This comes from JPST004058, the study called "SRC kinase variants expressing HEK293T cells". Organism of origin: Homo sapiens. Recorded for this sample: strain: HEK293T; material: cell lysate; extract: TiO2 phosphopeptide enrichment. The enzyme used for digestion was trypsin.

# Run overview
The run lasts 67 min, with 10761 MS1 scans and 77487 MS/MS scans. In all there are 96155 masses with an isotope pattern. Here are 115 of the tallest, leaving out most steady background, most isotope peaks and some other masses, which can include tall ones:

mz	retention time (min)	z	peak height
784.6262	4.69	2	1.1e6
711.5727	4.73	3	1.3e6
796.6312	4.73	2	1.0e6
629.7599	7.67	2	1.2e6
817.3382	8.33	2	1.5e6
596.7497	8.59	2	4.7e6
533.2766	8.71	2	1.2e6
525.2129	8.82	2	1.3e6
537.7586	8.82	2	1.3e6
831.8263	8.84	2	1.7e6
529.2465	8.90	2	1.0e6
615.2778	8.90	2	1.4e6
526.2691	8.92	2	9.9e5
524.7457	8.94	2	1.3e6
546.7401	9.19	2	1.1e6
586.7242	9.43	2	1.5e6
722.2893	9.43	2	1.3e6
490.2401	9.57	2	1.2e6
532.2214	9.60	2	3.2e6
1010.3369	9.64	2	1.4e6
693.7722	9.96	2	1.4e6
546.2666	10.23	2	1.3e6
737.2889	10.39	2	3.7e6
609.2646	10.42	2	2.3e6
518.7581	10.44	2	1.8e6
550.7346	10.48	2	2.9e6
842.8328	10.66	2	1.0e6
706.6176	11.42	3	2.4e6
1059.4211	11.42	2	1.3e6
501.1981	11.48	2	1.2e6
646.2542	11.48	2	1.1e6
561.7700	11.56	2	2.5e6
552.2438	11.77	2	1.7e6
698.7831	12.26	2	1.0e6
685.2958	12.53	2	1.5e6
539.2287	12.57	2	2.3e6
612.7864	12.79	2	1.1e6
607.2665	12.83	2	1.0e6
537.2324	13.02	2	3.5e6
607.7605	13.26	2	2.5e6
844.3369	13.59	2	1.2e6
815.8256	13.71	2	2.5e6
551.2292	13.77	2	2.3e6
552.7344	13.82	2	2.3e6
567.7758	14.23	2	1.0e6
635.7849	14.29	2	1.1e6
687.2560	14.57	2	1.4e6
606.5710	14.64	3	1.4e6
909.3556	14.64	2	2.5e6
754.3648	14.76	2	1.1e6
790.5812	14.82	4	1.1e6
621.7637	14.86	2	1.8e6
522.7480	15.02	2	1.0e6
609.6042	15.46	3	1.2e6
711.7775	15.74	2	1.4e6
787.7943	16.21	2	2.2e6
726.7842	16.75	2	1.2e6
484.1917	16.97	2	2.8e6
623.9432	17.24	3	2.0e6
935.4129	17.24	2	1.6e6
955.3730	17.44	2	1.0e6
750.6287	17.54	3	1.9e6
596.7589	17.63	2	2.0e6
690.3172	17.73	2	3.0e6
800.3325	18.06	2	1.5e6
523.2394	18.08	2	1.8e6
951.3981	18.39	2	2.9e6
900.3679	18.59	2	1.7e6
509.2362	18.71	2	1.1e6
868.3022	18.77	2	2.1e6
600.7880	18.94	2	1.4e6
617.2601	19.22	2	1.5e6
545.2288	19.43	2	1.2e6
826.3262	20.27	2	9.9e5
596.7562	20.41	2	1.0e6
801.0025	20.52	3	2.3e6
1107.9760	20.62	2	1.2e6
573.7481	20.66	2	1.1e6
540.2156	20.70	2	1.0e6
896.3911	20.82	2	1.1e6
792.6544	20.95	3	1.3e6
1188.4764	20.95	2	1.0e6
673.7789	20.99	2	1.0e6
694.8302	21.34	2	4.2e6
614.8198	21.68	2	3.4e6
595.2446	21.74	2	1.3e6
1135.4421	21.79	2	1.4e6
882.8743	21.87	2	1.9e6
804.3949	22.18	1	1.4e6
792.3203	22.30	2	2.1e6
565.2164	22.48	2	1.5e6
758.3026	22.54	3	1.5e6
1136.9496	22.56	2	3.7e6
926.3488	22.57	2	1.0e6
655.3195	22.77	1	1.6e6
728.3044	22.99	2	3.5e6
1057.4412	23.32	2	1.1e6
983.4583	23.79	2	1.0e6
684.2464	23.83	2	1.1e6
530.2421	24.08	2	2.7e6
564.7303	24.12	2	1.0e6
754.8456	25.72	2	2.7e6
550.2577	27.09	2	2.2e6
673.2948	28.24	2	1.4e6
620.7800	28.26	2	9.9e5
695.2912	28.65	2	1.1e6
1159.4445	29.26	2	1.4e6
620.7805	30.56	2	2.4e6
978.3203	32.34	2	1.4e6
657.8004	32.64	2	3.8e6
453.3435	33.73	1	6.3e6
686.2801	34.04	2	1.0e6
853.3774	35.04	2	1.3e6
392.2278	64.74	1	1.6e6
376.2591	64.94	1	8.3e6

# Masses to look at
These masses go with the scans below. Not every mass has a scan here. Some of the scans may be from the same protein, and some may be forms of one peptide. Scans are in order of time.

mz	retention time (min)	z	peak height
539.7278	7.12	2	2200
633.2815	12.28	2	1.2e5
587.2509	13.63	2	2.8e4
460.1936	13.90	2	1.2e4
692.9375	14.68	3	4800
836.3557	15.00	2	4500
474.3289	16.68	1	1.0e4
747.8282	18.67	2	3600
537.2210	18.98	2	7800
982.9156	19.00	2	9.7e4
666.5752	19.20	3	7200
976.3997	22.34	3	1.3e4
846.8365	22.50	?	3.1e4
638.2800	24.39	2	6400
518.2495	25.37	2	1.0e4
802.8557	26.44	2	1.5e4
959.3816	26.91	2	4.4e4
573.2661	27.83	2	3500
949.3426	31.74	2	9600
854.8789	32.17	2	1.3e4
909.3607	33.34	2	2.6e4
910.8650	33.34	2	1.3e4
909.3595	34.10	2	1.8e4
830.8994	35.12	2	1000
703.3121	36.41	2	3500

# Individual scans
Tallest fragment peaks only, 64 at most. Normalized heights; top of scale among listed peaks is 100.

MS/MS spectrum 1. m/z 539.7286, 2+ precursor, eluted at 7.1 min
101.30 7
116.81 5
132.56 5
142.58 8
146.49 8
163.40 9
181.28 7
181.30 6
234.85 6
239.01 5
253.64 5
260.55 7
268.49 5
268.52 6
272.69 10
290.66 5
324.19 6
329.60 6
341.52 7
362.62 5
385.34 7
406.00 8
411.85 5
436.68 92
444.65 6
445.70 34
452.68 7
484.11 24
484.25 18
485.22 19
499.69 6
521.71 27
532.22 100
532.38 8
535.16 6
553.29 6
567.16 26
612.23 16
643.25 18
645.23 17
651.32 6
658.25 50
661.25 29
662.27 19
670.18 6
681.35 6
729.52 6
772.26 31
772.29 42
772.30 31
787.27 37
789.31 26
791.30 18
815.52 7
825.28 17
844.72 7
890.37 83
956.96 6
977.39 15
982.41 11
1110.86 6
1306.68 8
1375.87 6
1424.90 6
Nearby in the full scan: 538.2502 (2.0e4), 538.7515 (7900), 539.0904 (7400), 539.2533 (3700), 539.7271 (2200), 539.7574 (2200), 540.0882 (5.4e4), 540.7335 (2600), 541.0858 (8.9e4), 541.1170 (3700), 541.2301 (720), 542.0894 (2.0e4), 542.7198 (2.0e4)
Annotated peaks: 532.22 [y4], 436.68 [y7-H2O^2+], 890.37 [y7], 772.29 [y6-NH3], 772.26 [b6-H2O], 661.25 [y5], 789.31 [y6], 643.25 [y5-H2O], 977.39 [y8]
Putative peptide: TSTQEY(ph)AAK
Chance of being right: 99%

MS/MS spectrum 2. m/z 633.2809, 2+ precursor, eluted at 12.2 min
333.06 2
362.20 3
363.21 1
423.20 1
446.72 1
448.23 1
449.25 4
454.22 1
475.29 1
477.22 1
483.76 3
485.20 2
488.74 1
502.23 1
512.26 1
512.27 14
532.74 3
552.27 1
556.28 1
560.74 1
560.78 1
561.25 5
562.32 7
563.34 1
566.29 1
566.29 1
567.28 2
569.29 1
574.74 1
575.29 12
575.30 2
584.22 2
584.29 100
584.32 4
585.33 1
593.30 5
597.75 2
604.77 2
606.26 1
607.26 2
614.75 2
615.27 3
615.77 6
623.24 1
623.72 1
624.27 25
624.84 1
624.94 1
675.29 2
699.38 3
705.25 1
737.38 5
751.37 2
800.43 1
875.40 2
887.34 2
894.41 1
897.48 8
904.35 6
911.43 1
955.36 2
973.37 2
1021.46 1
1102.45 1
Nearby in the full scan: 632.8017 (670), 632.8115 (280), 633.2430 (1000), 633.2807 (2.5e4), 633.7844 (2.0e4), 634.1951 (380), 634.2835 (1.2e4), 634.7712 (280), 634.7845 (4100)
Annotated peaks: 584.29 [parent-H3PO4^2+], 624.27 [parent-H2O^2+], 512.27 [y10-H3PO4^2+], 897.48 [y8], 562.32 [y5], 904.35 [b9], 561.25 [y10^2+], 449.25 [y8^2+], 699.38 [y6], 483.76 [y9-H3PO4^2+], 532.74 [y9^2+], 362.20 [y3], 604.77 [y11^2+], 973.37 [b10-H2O], 606.26 [b7-H3PO4], 800.43 [y7], 423.20 [internal PTHS], 1021.46 [b11-H3PO4], 475.29 [y4]
Putative peptide: GSGS(ph)PTHSLSQK
Chance of being right: 99%

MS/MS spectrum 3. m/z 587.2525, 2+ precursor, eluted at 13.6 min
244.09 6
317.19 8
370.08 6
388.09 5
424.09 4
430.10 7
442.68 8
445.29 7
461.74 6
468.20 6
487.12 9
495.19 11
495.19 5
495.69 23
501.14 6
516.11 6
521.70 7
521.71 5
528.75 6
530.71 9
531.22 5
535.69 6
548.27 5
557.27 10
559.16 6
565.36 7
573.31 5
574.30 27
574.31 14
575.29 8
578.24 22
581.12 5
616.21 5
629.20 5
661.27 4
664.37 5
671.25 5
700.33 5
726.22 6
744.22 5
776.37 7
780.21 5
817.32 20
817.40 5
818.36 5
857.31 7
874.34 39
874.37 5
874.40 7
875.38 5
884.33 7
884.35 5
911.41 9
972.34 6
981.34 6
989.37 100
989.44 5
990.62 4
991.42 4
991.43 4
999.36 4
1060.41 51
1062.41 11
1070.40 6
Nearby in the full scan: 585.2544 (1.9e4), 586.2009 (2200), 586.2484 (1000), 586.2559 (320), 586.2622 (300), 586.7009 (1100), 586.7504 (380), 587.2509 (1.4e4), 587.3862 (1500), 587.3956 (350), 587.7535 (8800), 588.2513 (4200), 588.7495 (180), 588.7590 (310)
Annotated peaks: 989.37 [y8], 1060.41 [y9], 874.34 [y7], 574.30 [y5], 578.24 [parent-H2O^2+], 817.32 [y6], 495.19 [y8^2+], 557.27 [y5-NH3], 530.71 [y9^2+], 487.12 [internal ADGY(ph)], 317.19 [y3], 857.31 [b7], 430.10 [internal GY(ph)E], 972.34 [y8-NH3], 521.71 [y9-H2O^2+], 999.36 [b9]
Putative peptide: IADGY(ph)EQAAR
Chance of being right: 99%

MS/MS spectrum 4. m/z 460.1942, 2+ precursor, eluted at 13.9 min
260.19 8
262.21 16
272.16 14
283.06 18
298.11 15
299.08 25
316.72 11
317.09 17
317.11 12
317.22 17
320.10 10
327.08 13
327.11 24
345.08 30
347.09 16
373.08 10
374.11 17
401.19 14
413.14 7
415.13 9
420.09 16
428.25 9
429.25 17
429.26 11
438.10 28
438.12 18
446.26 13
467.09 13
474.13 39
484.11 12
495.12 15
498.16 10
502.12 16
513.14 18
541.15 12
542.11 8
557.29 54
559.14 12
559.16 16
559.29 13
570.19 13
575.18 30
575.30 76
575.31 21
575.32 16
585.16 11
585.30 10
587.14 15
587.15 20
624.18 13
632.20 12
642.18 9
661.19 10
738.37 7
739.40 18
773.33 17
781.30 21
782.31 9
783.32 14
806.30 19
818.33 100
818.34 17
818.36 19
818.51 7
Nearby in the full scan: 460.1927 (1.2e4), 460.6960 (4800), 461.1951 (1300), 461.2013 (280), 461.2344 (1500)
Annotated peaks: 818.33 [y6], 575.30 [y5], 557.29 [y5-H2O], 474.13 [b3], 345.08 [b2], 317.09 [a2], 317.22 [y3], 502.12 [internal Y(ph)EE], 446.26 [y4], 327.08 [b2-H2O], 484.11 [internal Y(ph)EE-H2O], 585.16 [b4-H2O], 428.25 [y4-H2O], 642.18 [b5-H2O], 260.19 [y2]
Putative peptide: TY(ph)EEGLK
Chance of being right: 98%

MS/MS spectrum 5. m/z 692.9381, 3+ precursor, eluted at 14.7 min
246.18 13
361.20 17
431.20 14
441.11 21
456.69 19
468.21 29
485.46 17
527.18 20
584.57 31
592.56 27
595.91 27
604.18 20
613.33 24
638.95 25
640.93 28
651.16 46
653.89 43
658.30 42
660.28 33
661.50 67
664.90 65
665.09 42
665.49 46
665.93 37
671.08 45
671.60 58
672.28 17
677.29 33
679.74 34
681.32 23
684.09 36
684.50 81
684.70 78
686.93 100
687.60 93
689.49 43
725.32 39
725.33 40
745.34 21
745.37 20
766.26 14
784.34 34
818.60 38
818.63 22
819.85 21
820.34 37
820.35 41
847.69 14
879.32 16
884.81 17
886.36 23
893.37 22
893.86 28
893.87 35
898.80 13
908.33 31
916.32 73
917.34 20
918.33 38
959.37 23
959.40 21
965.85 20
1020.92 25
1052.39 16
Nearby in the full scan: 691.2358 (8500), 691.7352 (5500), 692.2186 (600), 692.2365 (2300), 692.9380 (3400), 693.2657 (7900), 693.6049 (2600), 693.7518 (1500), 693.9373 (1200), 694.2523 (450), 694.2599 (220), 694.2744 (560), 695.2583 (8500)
Annotated peaks: 686.93 [parent-H2O^3+], 916.32 [b14^2+], 671.60 [parent-CH4SO^3+], 820.35 [y13^2+ iso1], 893.87 [y14^2+ iso1], 784.34 [y12^2+], 660.28 [parent-H3PO4^3+], 595.91 [y14^3+], 893.37 [y14^2+], 819.85 [y13^2+], 965.85 [b15^2+], 361.20 [y3], 246.18 [y2]
Putative peptide: C(cam)MM(ox)AQY(ph)NRHDSPEDVK
Chance of being right: 75%
Close rivals: C(cam)MM(ox)AQYNRHDS(ph)PEDVK (10%); other (15%)
Too few site-determining ions to place the modification firmly.

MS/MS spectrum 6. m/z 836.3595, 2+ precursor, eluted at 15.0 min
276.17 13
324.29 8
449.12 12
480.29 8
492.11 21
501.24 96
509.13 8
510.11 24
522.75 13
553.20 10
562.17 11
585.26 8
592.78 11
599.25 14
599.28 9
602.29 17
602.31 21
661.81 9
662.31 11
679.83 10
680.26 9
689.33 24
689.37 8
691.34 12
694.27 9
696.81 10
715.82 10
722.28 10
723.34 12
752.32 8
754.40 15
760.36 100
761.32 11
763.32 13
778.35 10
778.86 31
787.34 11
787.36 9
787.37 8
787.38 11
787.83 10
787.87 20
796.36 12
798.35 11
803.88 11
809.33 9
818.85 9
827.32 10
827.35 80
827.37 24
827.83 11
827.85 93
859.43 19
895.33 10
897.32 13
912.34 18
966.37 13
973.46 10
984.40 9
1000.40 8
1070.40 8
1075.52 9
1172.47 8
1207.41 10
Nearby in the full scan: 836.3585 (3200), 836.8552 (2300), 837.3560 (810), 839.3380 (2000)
Annotated peaks: 760.36 [y7], 501.24 [y4], 827.85 [parent-H2O^2+ iso1], 827.35 [parent-H2O^2+], 689.33 [y6], 510.11 [b5-NH3], 859.43 [y8], 912.34 [b9], 602.29 [y5], 763.32 [y15-H2O^2+], 966.37 [b10-NH3], 723.34 [y15-H3PO4^2+], 827.83 [parent-NH3^2+], 679.83 [y14-H3PO4^2+], 895.33 [b9-NH3], 973.46 [y9], 787.36 [parent-H3PO4^2+], 509.13 [b5-H2O], 585.26 [y5-NH3], 1070.40 [b11]
Putative peptide: QSSGS(ph)ATNVASTPDNR
Chance of being right: 35%
Close rivals: QSS(ph)GSATNVASTPDNR (30%); QS(ph)SGSATNVASTPDNR (15%); QSSGSAT(ph)NVASTPDNR (10%)
Too few site-determining ions to place the modification firmly.

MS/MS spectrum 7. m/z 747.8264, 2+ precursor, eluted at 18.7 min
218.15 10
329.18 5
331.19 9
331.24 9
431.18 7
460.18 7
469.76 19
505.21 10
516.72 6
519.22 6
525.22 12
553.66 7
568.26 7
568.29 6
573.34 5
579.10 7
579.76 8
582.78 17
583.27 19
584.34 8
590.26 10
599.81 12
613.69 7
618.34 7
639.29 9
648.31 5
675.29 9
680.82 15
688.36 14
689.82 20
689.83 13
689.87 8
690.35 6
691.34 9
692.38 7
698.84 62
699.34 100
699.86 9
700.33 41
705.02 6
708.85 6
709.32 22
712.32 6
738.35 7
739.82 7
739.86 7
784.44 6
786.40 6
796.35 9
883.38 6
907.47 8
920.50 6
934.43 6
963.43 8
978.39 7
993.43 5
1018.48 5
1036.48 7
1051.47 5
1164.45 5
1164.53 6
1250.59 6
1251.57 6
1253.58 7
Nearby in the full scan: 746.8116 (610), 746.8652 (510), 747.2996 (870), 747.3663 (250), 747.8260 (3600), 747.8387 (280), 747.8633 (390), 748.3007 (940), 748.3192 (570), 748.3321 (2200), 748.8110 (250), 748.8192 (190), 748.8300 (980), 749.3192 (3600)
Annotated peaks: 699.34 [parent-H3PO4^2+ iso1], 698.84 [parent-H3PO4^2+], 709.32 [b6], 469.76 [y10-H3PO4^2+], 583.27 [y11^2+], 688.36 [y8-H3PO4], 505.21 [b10-H3PO4^2+], 218.15 [y2], 590.26 [b12-H3PO4^2+], 331.24 [y3], 796.35 [b7], 1036.48 [y10], 712.32 [y13^2+], 883.38 [b8], 1250.59 [b13-H3PO4], 1018.48 [y10-H2O]
Putative peptide: AEEEHLSSS(ph)GGLAK
Chance of being right: 80%
Close rivals: AEEEHLSS(ph)SGGLAK (15%)
Too few site-determining ions to place the modification firmly.

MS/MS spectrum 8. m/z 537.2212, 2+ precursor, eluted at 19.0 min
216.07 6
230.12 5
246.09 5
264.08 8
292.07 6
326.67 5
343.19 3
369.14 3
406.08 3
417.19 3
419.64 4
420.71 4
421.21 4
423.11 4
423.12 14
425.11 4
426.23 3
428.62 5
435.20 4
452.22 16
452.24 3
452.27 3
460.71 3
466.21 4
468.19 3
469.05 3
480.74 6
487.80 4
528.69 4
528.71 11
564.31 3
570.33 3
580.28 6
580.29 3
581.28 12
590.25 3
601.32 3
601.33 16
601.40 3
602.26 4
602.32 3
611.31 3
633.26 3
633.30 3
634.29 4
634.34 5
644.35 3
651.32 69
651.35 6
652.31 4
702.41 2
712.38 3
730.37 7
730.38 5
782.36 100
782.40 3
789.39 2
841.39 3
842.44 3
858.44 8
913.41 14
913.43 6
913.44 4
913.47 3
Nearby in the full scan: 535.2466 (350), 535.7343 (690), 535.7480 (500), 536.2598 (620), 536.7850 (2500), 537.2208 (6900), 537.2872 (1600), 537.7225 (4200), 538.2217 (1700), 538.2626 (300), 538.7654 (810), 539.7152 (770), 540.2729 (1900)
Annotated peaks: 782.36 [y6], 651.32 [y5], 452.22 [y3], 423.12 [b3], 913.41 [y7], 528.71 [parent-NH3^2+], 264.08 [a2], 580.28 [y4], 634.29 [y5-NH3], 435.20 [y3-NH3]
Putative peptide: C(cam)MMAQYNR
Chance of being right: 99%

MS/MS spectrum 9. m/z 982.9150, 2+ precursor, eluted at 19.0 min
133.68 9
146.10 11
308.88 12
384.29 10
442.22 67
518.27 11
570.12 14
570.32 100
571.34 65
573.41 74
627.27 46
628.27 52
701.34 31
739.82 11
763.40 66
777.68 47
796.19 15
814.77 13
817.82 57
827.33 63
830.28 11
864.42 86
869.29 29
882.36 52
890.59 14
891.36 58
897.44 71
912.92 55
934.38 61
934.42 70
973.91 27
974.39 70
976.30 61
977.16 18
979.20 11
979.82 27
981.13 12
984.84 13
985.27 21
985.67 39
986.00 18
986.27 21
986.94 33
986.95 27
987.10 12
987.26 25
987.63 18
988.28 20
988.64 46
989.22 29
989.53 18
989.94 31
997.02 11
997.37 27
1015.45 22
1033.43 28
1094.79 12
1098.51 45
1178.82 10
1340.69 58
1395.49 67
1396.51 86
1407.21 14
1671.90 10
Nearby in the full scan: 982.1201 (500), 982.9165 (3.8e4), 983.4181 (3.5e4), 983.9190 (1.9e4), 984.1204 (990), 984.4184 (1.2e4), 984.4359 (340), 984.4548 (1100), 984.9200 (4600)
Annotated peaks: 570.32 [b5], 974.39 [parent-NH3^2+], 442.22 [b4], 1395.49 [y10], 817.82 [y12-NH3^2+], 869.29 [y5], 973.91 [parent-H2O^2+]
Putative peptide: ALEQKPDDAQYY(ph)C(cam)QR
Chance of being right: 45%
Close rivals: ALEQKPDDAQY(ph)YC(cam)QR (45%)
Too few site-determining ions to place the modification firmly.

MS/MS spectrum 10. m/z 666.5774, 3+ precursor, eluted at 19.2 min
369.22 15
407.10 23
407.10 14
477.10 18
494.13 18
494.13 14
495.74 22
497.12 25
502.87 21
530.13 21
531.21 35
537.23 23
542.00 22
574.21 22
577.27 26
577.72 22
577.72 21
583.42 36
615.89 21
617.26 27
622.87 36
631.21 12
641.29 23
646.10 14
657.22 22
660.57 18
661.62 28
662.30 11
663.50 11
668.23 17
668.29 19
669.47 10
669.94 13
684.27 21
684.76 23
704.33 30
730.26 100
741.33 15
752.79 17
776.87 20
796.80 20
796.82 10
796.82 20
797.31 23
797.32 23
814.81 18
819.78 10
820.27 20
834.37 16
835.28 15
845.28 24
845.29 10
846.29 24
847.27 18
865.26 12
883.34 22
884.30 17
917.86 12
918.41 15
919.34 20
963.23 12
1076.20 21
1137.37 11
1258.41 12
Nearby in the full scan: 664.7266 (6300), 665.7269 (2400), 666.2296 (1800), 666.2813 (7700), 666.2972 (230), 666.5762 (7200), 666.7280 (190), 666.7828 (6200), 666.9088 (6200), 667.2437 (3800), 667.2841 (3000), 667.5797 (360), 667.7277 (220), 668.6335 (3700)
Annotated peaks: 730.26 [b5], 531.21 [y12^3+], 407.10 [b2], 574.21 [b8-NH3^2+], 684.27 [y10^2+], 660.57 [parent-H2O^3+], 752.79 [y11^2+], 494.13 [b3], 845.29 [b6]
Putative peptide: Y(ph)YSHVDYRDY(ph)DEGR
Chance of being right: 45%
Close rivals: Y(ph)YSHVDY(ph)RDYDEGR (25%); YY(ph)SHVDY(ph)RDYDEGR (10%); YY(ph)SHVDYRDY(ph)DEGR (10%)
Too few site-determining ions to place the modification firmly.

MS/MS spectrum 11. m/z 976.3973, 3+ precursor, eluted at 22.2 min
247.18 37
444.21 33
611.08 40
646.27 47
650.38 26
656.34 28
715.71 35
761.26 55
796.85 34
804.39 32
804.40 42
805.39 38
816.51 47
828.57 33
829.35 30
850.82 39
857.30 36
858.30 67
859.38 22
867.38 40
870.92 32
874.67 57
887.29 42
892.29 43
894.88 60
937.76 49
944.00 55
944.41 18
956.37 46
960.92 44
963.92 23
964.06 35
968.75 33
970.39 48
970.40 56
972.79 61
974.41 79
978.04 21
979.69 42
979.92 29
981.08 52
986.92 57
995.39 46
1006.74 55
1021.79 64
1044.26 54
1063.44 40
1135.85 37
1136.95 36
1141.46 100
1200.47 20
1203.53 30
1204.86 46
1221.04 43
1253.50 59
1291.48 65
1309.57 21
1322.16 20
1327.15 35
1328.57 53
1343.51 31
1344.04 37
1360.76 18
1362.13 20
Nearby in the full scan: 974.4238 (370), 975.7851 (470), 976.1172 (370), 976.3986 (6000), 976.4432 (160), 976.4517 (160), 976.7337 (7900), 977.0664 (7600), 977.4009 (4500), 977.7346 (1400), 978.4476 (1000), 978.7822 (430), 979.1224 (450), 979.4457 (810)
Annotated peaks: 1141.46 [y20^2+], 986.92 [b19-H2O^2+], 970.40 [parent-H2O^3+], 646.27 [b6], 956.37 [y16^2+], 444.21 [b4], 1343.51 [y24^2+]
Putative peptide: LQDSSDPDTGSEEEGSSRLS(ph)PPHS(ph)PR
Chance of being right: 20%
Close rivals: LQDSSDPDTGSEEEGSS(ph)RLS(ph)PPHSPR (5%); LQDSSDPDTGSEEEGSS(ph)RLSPPHS(ph)PR (5%); LQDSSDPDTGSEEEGS(ph)SRLS(ph)PPHSPR (5%); other (65%)
Too few site-determining ions to place the modification firmly.

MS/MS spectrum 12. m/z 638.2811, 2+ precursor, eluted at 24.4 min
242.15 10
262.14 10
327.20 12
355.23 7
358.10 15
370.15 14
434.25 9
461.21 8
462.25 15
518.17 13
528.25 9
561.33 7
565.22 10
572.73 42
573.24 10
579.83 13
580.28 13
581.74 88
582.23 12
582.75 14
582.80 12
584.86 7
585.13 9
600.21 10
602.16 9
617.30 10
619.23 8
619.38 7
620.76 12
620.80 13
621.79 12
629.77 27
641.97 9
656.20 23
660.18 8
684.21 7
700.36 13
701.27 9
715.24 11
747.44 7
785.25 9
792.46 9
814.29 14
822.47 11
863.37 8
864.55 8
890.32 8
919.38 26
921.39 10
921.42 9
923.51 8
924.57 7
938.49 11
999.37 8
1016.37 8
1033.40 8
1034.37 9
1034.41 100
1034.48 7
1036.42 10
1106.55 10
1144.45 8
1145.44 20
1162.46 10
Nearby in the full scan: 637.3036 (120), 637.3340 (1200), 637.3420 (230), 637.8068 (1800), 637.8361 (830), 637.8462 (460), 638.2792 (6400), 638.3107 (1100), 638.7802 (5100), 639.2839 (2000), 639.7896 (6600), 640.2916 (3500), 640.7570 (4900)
Annotated peaks: 1034.41 [y8], 581.74 [y9^2+], 572.73 [y9-H2O^2+], 629.77 [parent-NH3^2+], 919.38 [y7], 1145.44 [y9-NH3], 462.25 [y4], 814.29 [b6], 715.24 [b5], 242.15 [b2], 600.21 [b4], 262.14 [y2], 1162.46 [y9], 1144.45 [y9-H2O], 561.33 [y5]
Putative peptide: IQDY(ph)DVSLDK
Chance of being right: 99%

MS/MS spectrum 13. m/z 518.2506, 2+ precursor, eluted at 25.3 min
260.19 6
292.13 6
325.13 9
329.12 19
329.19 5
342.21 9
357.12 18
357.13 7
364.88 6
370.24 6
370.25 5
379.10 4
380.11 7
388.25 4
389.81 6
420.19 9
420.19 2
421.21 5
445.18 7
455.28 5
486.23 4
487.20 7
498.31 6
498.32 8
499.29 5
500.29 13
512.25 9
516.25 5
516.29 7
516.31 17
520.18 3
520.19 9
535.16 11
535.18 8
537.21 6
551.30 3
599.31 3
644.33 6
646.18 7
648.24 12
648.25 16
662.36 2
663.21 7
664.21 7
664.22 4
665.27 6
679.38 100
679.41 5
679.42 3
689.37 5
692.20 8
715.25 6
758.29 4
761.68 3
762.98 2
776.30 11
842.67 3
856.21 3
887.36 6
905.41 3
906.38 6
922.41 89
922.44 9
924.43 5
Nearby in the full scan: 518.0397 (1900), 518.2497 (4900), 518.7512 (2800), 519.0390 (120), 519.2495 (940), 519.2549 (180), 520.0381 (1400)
Annotated peaks: 679.38 [y5], 922.41 [y6], 329.12 [a2], 357.12 [b2], 516.31 [y4], 648.24 [b4], 535.16 [internal Y(ph)YQ], 776.30 [b5], 420.19 [internal YQQ], 663.21 [internal Y(ph)YQQ], 292.13 [internal YQ], 260.19 [y2], 370.25 [y3-H2O], 499.29 [y4-NH3], 758.29 [b5-H2O], 388.25 [y3], 520.18 [b3], 662.36 [y5-NH3]
Putative peptide: LY(ph)YQQLK
Chance of being right: 99%

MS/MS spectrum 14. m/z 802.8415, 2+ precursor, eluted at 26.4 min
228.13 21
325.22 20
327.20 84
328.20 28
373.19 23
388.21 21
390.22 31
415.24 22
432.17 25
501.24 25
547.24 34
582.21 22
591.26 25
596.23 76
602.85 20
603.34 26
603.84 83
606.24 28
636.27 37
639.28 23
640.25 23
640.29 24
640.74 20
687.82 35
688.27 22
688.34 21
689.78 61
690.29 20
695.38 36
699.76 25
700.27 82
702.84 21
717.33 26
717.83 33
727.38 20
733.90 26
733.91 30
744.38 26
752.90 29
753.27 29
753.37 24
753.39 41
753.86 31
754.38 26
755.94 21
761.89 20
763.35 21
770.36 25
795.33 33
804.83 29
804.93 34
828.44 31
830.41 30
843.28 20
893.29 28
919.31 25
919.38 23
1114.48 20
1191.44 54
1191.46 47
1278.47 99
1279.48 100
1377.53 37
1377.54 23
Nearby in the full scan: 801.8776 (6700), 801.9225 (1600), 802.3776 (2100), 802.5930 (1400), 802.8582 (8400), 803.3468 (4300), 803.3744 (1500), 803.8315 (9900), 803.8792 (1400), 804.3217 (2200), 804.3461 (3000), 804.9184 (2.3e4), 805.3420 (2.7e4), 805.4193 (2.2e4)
Annotated peaks: 1279.48 [y10 iso1], 1278.47 [y10], 327.20 [b3], 700.27 [y5], 596.23 [y9^2+], 1191.44 [y9], 547.24 [y9-H3PO4^2+], 753.86 [parent-H3PO4^2+], 501.24 [y4-H3PO4], 640.29 [y11-H3PO4^2+], 1377.54 [y11], 228.13 [b2], 843.28 [y6-NH3]
Putative peptide: NLVSPAYC(cam)TQES(ph)R
Chance of being right: 75%
Close rivals: NLVSPAY(ph)C(cam)TQESR (15%); NLVSPAYC(cam)T(ph)QESR (10%)
Too few site-determining ions to place the modification firmly.

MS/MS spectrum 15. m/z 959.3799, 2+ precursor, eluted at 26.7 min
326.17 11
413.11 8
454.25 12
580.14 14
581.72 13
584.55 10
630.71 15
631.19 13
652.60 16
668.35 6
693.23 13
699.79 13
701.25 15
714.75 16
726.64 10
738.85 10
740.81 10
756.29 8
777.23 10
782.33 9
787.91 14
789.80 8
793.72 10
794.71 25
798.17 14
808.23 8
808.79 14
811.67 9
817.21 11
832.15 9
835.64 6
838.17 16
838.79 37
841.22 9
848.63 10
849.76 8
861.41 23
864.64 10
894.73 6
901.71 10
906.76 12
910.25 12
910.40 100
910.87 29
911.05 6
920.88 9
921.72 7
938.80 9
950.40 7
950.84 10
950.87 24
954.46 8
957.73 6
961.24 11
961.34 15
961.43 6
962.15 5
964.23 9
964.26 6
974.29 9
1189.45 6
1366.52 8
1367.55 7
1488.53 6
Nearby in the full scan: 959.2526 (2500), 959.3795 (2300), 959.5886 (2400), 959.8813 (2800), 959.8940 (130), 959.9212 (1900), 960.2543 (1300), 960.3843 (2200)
Annotated peaks: 910.40 [y7], 950.87 [parent-NH3^2+], 631.19 [b4]
Putative peptide: YY(ph)SHVDYRDYDEGR
Chance of being right: 20%
Close rivals: YYSHVDY(ph)RDYDEGR (15%); YYSHVDYRDY(ph)DEGR (10%); YYS(ph)HVDYRDYDEGR (10%); other (45%)
Too few site-determining ions to place the modification firmly.

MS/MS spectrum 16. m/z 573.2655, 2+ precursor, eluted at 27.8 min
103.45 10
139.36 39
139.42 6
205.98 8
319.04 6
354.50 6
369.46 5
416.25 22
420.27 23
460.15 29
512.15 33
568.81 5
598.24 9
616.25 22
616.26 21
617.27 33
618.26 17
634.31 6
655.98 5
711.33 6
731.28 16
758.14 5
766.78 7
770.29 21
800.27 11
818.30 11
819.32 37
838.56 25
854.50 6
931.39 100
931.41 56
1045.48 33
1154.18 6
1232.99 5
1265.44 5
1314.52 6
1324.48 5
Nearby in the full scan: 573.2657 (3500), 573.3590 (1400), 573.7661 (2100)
Annotated peaks: 931.39 [y7], 616.25 [y4], 731.28 [y5], 818.30 [y6], 598.24 [y4-H2O]
Putative peptide: TLLSDPTY(ph)R
Chance of being right: 99%

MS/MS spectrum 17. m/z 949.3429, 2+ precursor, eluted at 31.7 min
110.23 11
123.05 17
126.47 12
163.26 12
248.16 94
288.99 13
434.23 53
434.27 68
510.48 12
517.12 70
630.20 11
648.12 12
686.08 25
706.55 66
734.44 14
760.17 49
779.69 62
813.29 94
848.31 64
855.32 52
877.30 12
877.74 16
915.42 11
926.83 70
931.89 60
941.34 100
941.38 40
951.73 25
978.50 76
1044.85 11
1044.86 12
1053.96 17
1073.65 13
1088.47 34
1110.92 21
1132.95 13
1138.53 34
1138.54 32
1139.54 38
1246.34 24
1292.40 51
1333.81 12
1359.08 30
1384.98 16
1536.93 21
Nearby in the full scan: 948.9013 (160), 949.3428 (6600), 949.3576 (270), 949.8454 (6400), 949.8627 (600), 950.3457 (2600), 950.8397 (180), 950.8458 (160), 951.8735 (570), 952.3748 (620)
Annotated peaks: 248.16 [y2], 978.50 [y9], 848.31 [y13^2+], 434.23 [y3], 760.17 [b5], 1138.53 [y10]
Putative peptide: SDAY(ph)Y(ph)C(cam)TGDVTAWTK
Chance of being right: 90%

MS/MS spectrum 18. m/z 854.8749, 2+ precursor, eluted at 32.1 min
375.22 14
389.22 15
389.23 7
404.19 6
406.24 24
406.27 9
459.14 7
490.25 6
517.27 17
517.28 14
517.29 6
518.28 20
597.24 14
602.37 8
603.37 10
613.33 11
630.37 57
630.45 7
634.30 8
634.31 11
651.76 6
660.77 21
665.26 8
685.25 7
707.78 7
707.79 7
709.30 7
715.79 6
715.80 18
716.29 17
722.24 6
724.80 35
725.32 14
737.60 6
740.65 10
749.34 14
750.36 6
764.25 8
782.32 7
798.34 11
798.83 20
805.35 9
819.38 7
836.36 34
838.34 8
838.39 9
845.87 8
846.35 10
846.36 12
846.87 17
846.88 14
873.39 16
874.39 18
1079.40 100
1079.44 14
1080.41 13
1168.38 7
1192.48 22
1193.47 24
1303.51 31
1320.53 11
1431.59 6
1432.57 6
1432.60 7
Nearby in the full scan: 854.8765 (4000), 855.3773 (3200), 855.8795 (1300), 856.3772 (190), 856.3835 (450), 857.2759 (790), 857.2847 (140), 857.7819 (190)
Annotated peaks: 1079.40 [y9], 630.37 [b5], 724.80 [y12^2+], 836.36 [y8], 1303.51 [y11-NH3], 1192.48 [y10], 660.77 [y11^2+], 715.80 [y12-H2O^2+], 716.29 [y12-NH3^2+], 846.87 [parent-NH3^2+ iso1], 873.39 [b6], 389.22 [b3], 375.22 [y3], 749.34 [y7], 517.28 [b4], 846.36 [parent-NH3^2+], 1320.53 [y11], 613.33 [b5-NH3], 634.31 [y6], 798.34 [y13^2+], 845.87 [parent-H2O^2+], 651.76 [y11-H2O^2+], 1431.59 [y12-NH3], 490.25 [y4], 404.19 [internal FQQ]
Putative peptide: LFQQIY(ph)SDGSDEVK
Chance of being right: 99%

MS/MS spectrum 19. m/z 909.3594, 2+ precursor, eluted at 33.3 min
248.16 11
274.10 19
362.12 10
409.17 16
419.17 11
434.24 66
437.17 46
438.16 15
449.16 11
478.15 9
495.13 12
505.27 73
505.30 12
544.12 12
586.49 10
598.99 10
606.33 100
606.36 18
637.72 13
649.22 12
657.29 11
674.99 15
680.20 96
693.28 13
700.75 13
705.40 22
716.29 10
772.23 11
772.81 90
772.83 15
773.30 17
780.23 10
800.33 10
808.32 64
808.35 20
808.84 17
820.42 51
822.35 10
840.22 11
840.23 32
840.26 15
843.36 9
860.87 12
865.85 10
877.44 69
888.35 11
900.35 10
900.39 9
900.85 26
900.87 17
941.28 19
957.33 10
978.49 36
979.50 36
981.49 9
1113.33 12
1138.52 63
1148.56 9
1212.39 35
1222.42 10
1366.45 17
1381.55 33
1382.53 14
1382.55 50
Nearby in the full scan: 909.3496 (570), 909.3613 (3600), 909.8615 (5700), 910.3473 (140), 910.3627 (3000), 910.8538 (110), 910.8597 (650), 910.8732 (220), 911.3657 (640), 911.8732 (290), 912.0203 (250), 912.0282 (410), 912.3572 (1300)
Relative to scan 17, the neutral mass is about 79.97 Da lighter. Shared peaks include scan 17's y2, y3, y9 and y10. Shifted by that mass, divided by the ion's charge: scan 17's b5 to 680.20, y13^2+ to 808.32.
Annotated peaks: 606.33 [y5], 680.20 [b5], 772.81 [y12^2+], 505.27 [y4], 877.44 [y8], 434.24 [y3], 808.32 [y13^2+], 1138.52 [y10], 820.42 [y7], 1382.55 [y11 iso1], 437.17 [b4], 978.49 [y9], 979.50 [y9 iso1], 1212.39 [b10], 1381.55 [y11], 840.23 [b6], 900.85 [parent-NH3^2+], 705.40 [y6], 274.10 [b3], 941.28 [b7], 1366.45 [b12-H2O], 409.17 [a4], 1113.33 [b9], 248.16 [y2], 865.85 [y14^2+], 900.35 [parent-H2O^2+]
Putative peptide: SDAYY(ph)C(cam)TGDVTAWTK
Chance of being right: 99%

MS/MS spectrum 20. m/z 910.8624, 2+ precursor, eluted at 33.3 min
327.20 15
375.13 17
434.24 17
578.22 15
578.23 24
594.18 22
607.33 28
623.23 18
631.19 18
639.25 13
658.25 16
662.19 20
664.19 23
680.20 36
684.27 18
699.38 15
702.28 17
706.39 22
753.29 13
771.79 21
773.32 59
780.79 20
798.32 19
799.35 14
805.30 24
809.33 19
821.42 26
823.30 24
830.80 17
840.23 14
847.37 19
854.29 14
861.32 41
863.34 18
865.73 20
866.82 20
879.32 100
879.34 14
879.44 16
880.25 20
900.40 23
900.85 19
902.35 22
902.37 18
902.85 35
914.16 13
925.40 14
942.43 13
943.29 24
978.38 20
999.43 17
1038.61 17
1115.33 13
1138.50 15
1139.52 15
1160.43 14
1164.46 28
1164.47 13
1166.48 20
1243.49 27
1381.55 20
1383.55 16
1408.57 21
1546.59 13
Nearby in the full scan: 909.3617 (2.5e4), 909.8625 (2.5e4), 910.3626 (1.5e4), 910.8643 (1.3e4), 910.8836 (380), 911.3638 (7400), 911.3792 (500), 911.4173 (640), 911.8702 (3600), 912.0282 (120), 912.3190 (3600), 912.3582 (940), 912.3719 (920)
Annotated peaks: 879.32 [y7], 861.32 [y13^2+], 902.85 [parent-NH3^2+ iso1], 1164.46 [y9], 1243.49 [b10], 578.23 [y4], 902.35 [parent-NH3^2+], 978.38 [y8], 631.19 [internal NSY(ph)W], 999.43 [b8], 327.20 [b3], 925.40 [b7-NH3], 639.25 [b5-H2O], 942.43 [b7]
Putative peptide: VLNSY(ph)WVGEDSTY(ph)K
Chance of being right: 75%
Close rivals: VLNS(ph)YWVGEDSTY(ph)K (10%); VLNSY(ph)WVGEDS(ph)TYK (10%)
Too few site-determining ions to place the modification firmly.

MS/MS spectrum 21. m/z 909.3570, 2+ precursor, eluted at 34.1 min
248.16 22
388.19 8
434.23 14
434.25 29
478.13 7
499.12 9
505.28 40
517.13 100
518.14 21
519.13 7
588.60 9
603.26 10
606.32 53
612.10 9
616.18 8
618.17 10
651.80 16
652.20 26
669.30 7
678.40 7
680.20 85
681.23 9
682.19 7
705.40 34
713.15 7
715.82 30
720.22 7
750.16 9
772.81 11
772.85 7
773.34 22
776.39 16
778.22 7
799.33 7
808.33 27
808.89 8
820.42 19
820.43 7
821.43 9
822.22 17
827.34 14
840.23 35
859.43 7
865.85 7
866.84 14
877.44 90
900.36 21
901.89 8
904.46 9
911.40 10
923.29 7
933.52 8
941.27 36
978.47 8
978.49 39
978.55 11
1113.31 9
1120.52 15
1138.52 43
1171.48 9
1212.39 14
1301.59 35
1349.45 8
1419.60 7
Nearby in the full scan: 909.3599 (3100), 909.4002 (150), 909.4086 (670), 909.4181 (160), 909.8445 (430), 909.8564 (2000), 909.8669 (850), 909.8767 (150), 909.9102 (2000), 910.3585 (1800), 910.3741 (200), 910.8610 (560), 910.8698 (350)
The same precursor as scan 19. A modification may sit on another residue here, which would move the fragments between the two sites. Recurring here: scan 19's y6, y7, y8, y9, y10, y12^2+, y13^2+ and y14^2+.
Annotated peaks: 517.13 [b4], 877.44 [y8], 680.20 [b5], 606.32 [y5], 1138.52 [y10], 505.28 [y4], 978.49 [y9], 941.27 [b7], 1301.59 [y11], 840.23 [b6], 705.40 [y6], 808.33 [y13^2+], 652.20 [a5], 248.16 [y2], 900.36 [parent-H2O^2+], 820.42 [y7], 822.22 [b6-H2O], 1120.52 [y10-H2O], 434.23 [y3], 1212.39 [b10], 772.81 [y12^2+], 499.12 [b4-H2O], 1113.31 [b9], 865.85 [y14^2+], 859.43 [y8-H2O], 799.33 [y13-H2O^2+]
Putative peptide: SDAY(ph)YC(cam)TGDVTAWTK
Chance of being right: 99%

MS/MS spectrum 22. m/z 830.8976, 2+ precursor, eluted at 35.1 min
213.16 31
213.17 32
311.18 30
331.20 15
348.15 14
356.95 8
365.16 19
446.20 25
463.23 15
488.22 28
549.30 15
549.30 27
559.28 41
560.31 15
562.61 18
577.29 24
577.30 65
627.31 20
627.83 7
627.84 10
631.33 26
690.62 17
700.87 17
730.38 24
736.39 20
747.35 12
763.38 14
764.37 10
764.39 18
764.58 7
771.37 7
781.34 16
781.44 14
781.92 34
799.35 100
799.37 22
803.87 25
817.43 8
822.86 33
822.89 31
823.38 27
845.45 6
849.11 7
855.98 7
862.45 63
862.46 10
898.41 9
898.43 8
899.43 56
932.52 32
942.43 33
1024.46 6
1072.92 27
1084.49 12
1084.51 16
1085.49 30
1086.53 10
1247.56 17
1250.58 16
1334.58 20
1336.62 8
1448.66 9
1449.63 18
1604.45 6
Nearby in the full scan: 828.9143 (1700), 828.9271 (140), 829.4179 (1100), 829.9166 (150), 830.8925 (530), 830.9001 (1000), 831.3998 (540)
Annotated peaks: 799.35 [y7], 577.30 [b5], 862.45 [b7], 559.28 [b5-H2O], 213.16 [b2], 549.30 [a5], 1334.58 [y11], 1247.56 [y10], 781.34 [y7-H2O], 1250.58 [b11], 763.38 [b6], 1084.49 [y9], 1448.66 [y12], 898.41 [y8]
Putative peptide: VLNSYWVGEDSTYK
Chance of being right: 99%

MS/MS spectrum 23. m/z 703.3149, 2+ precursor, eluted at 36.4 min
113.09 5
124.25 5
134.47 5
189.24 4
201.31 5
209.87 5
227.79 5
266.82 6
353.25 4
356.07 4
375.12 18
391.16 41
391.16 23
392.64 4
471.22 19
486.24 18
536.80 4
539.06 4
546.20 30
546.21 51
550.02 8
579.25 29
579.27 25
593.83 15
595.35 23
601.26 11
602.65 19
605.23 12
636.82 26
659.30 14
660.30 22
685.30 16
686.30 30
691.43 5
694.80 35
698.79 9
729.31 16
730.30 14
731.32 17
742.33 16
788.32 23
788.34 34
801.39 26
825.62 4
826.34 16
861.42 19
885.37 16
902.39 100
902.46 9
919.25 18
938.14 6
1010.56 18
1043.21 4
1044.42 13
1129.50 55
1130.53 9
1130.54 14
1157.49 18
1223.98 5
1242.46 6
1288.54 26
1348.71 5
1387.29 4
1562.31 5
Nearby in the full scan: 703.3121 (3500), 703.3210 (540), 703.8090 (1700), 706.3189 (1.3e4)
Annotated peaks: 902.39 [y6], 1129.50 [y8], 546.21 [y3], 391.16 [b3], 694.80 [parent-NH3^2+], 788.34 [y5], 471.22 [internal NLNE], 486.24 [b4-H2O], 729.31 [b6-H2O], 659.30 [y4], 730.30 [b6-NH3], 601.26 [b5-NH3]
Putative peptide: EFNLNELY(ph)QR
Chance of being right: 99%

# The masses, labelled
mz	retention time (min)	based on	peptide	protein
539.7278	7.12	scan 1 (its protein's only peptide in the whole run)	TSTQEY(ph)AAK	CAMK2G (rests on one peptide)
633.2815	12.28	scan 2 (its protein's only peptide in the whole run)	GSGS(ph)PTHSLSQK	PIMREG (rests on one peptide)
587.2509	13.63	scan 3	IADGY(ph)EQAAR	CCT5
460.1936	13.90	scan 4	TY(ph)EEGLK	STIP1
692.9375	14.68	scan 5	C(cam)MM(ox)AQY(ph)NRHDSPEDVK (site uncertain)	STIP1
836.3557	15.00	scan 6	QSSGS(ph)ATNVASTPDNR (site uncertain)	CLASP1
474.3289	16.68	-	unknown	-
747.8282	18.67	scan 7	AEEEHLSSS(ph)GGLAK (site uncertain)	ARHGAP29
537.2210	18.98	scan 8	C(cam)MMAQYNR	STIP1
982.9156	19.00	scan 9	ALEQKPDDAQYY(ph)C(cam)QR (site uncertain)	SUGT1
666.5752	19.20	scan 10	Y(ph)YSHVDYRDY(ph)DEGR (site uncertain)	PPHLN1
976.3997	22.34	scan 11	LQDSSDPDTGSEEEGSSRLS(ph)PPHS(ph)PR (only a guess)	ARHGEF2, if the peptide is right
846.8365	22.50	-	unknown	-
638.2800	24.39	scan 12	IQDY(ph)DVSLDK	USP7
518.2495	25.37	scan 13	LY(ph)YQQLK	USP7
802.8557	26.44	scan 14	NLVSPAYC(cam)TQES(ph)R (site uncertain)	TXLNG
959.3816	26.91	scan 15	YY(ph)SHVDYRDYDEGR (only a guess)	PPHLN1, if the peptide is right
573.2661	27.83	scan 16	TLLSDPTY(ph)R	STIP1
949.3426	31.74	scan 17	SDAY(ph)Y(ph)C(cam)TGDVTAWTK	PARP1
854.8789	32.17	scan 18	LFQQIY(ph)SDGSDEVK	SUGT1
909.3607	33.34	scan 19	SDAYY(ph)C(cam)TGDVTAWTK	PARP1
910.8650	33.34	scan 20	VLNSY(ph)WVGEDSTY(ph)K (site uncertain)	RPL15
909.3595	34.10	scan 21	SDAY(ph)YC(cam)TGDVTAWTK	PARP1
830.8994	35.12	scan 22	VLNSYWVGEDSTYK	RPL15
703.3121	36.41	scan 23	EFNLNELY(ph)QR	TMX2

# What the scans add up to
- Scans 4, 5, 8 and 16: 4 peptides of Stress-induced-phosphoprotein 1 (STIP1, P31948). These scans cover residues 94-100, 145-153 and 471-486 of its 543 residues.
- Scans 9 and 18: 2 peptides of Protein SGT1 homolog (SUGT1, Q9Y2Z0). These scans cover residues 37-51 and 312-325 of its 365 residues.
- Scans 12 and 13: 2 peptides of Ubiquitin carboxyl-terminal hydrolase 7 (USP7, Q93009). These scans cover residues 746-755 and 876-882 of its 1102 residues.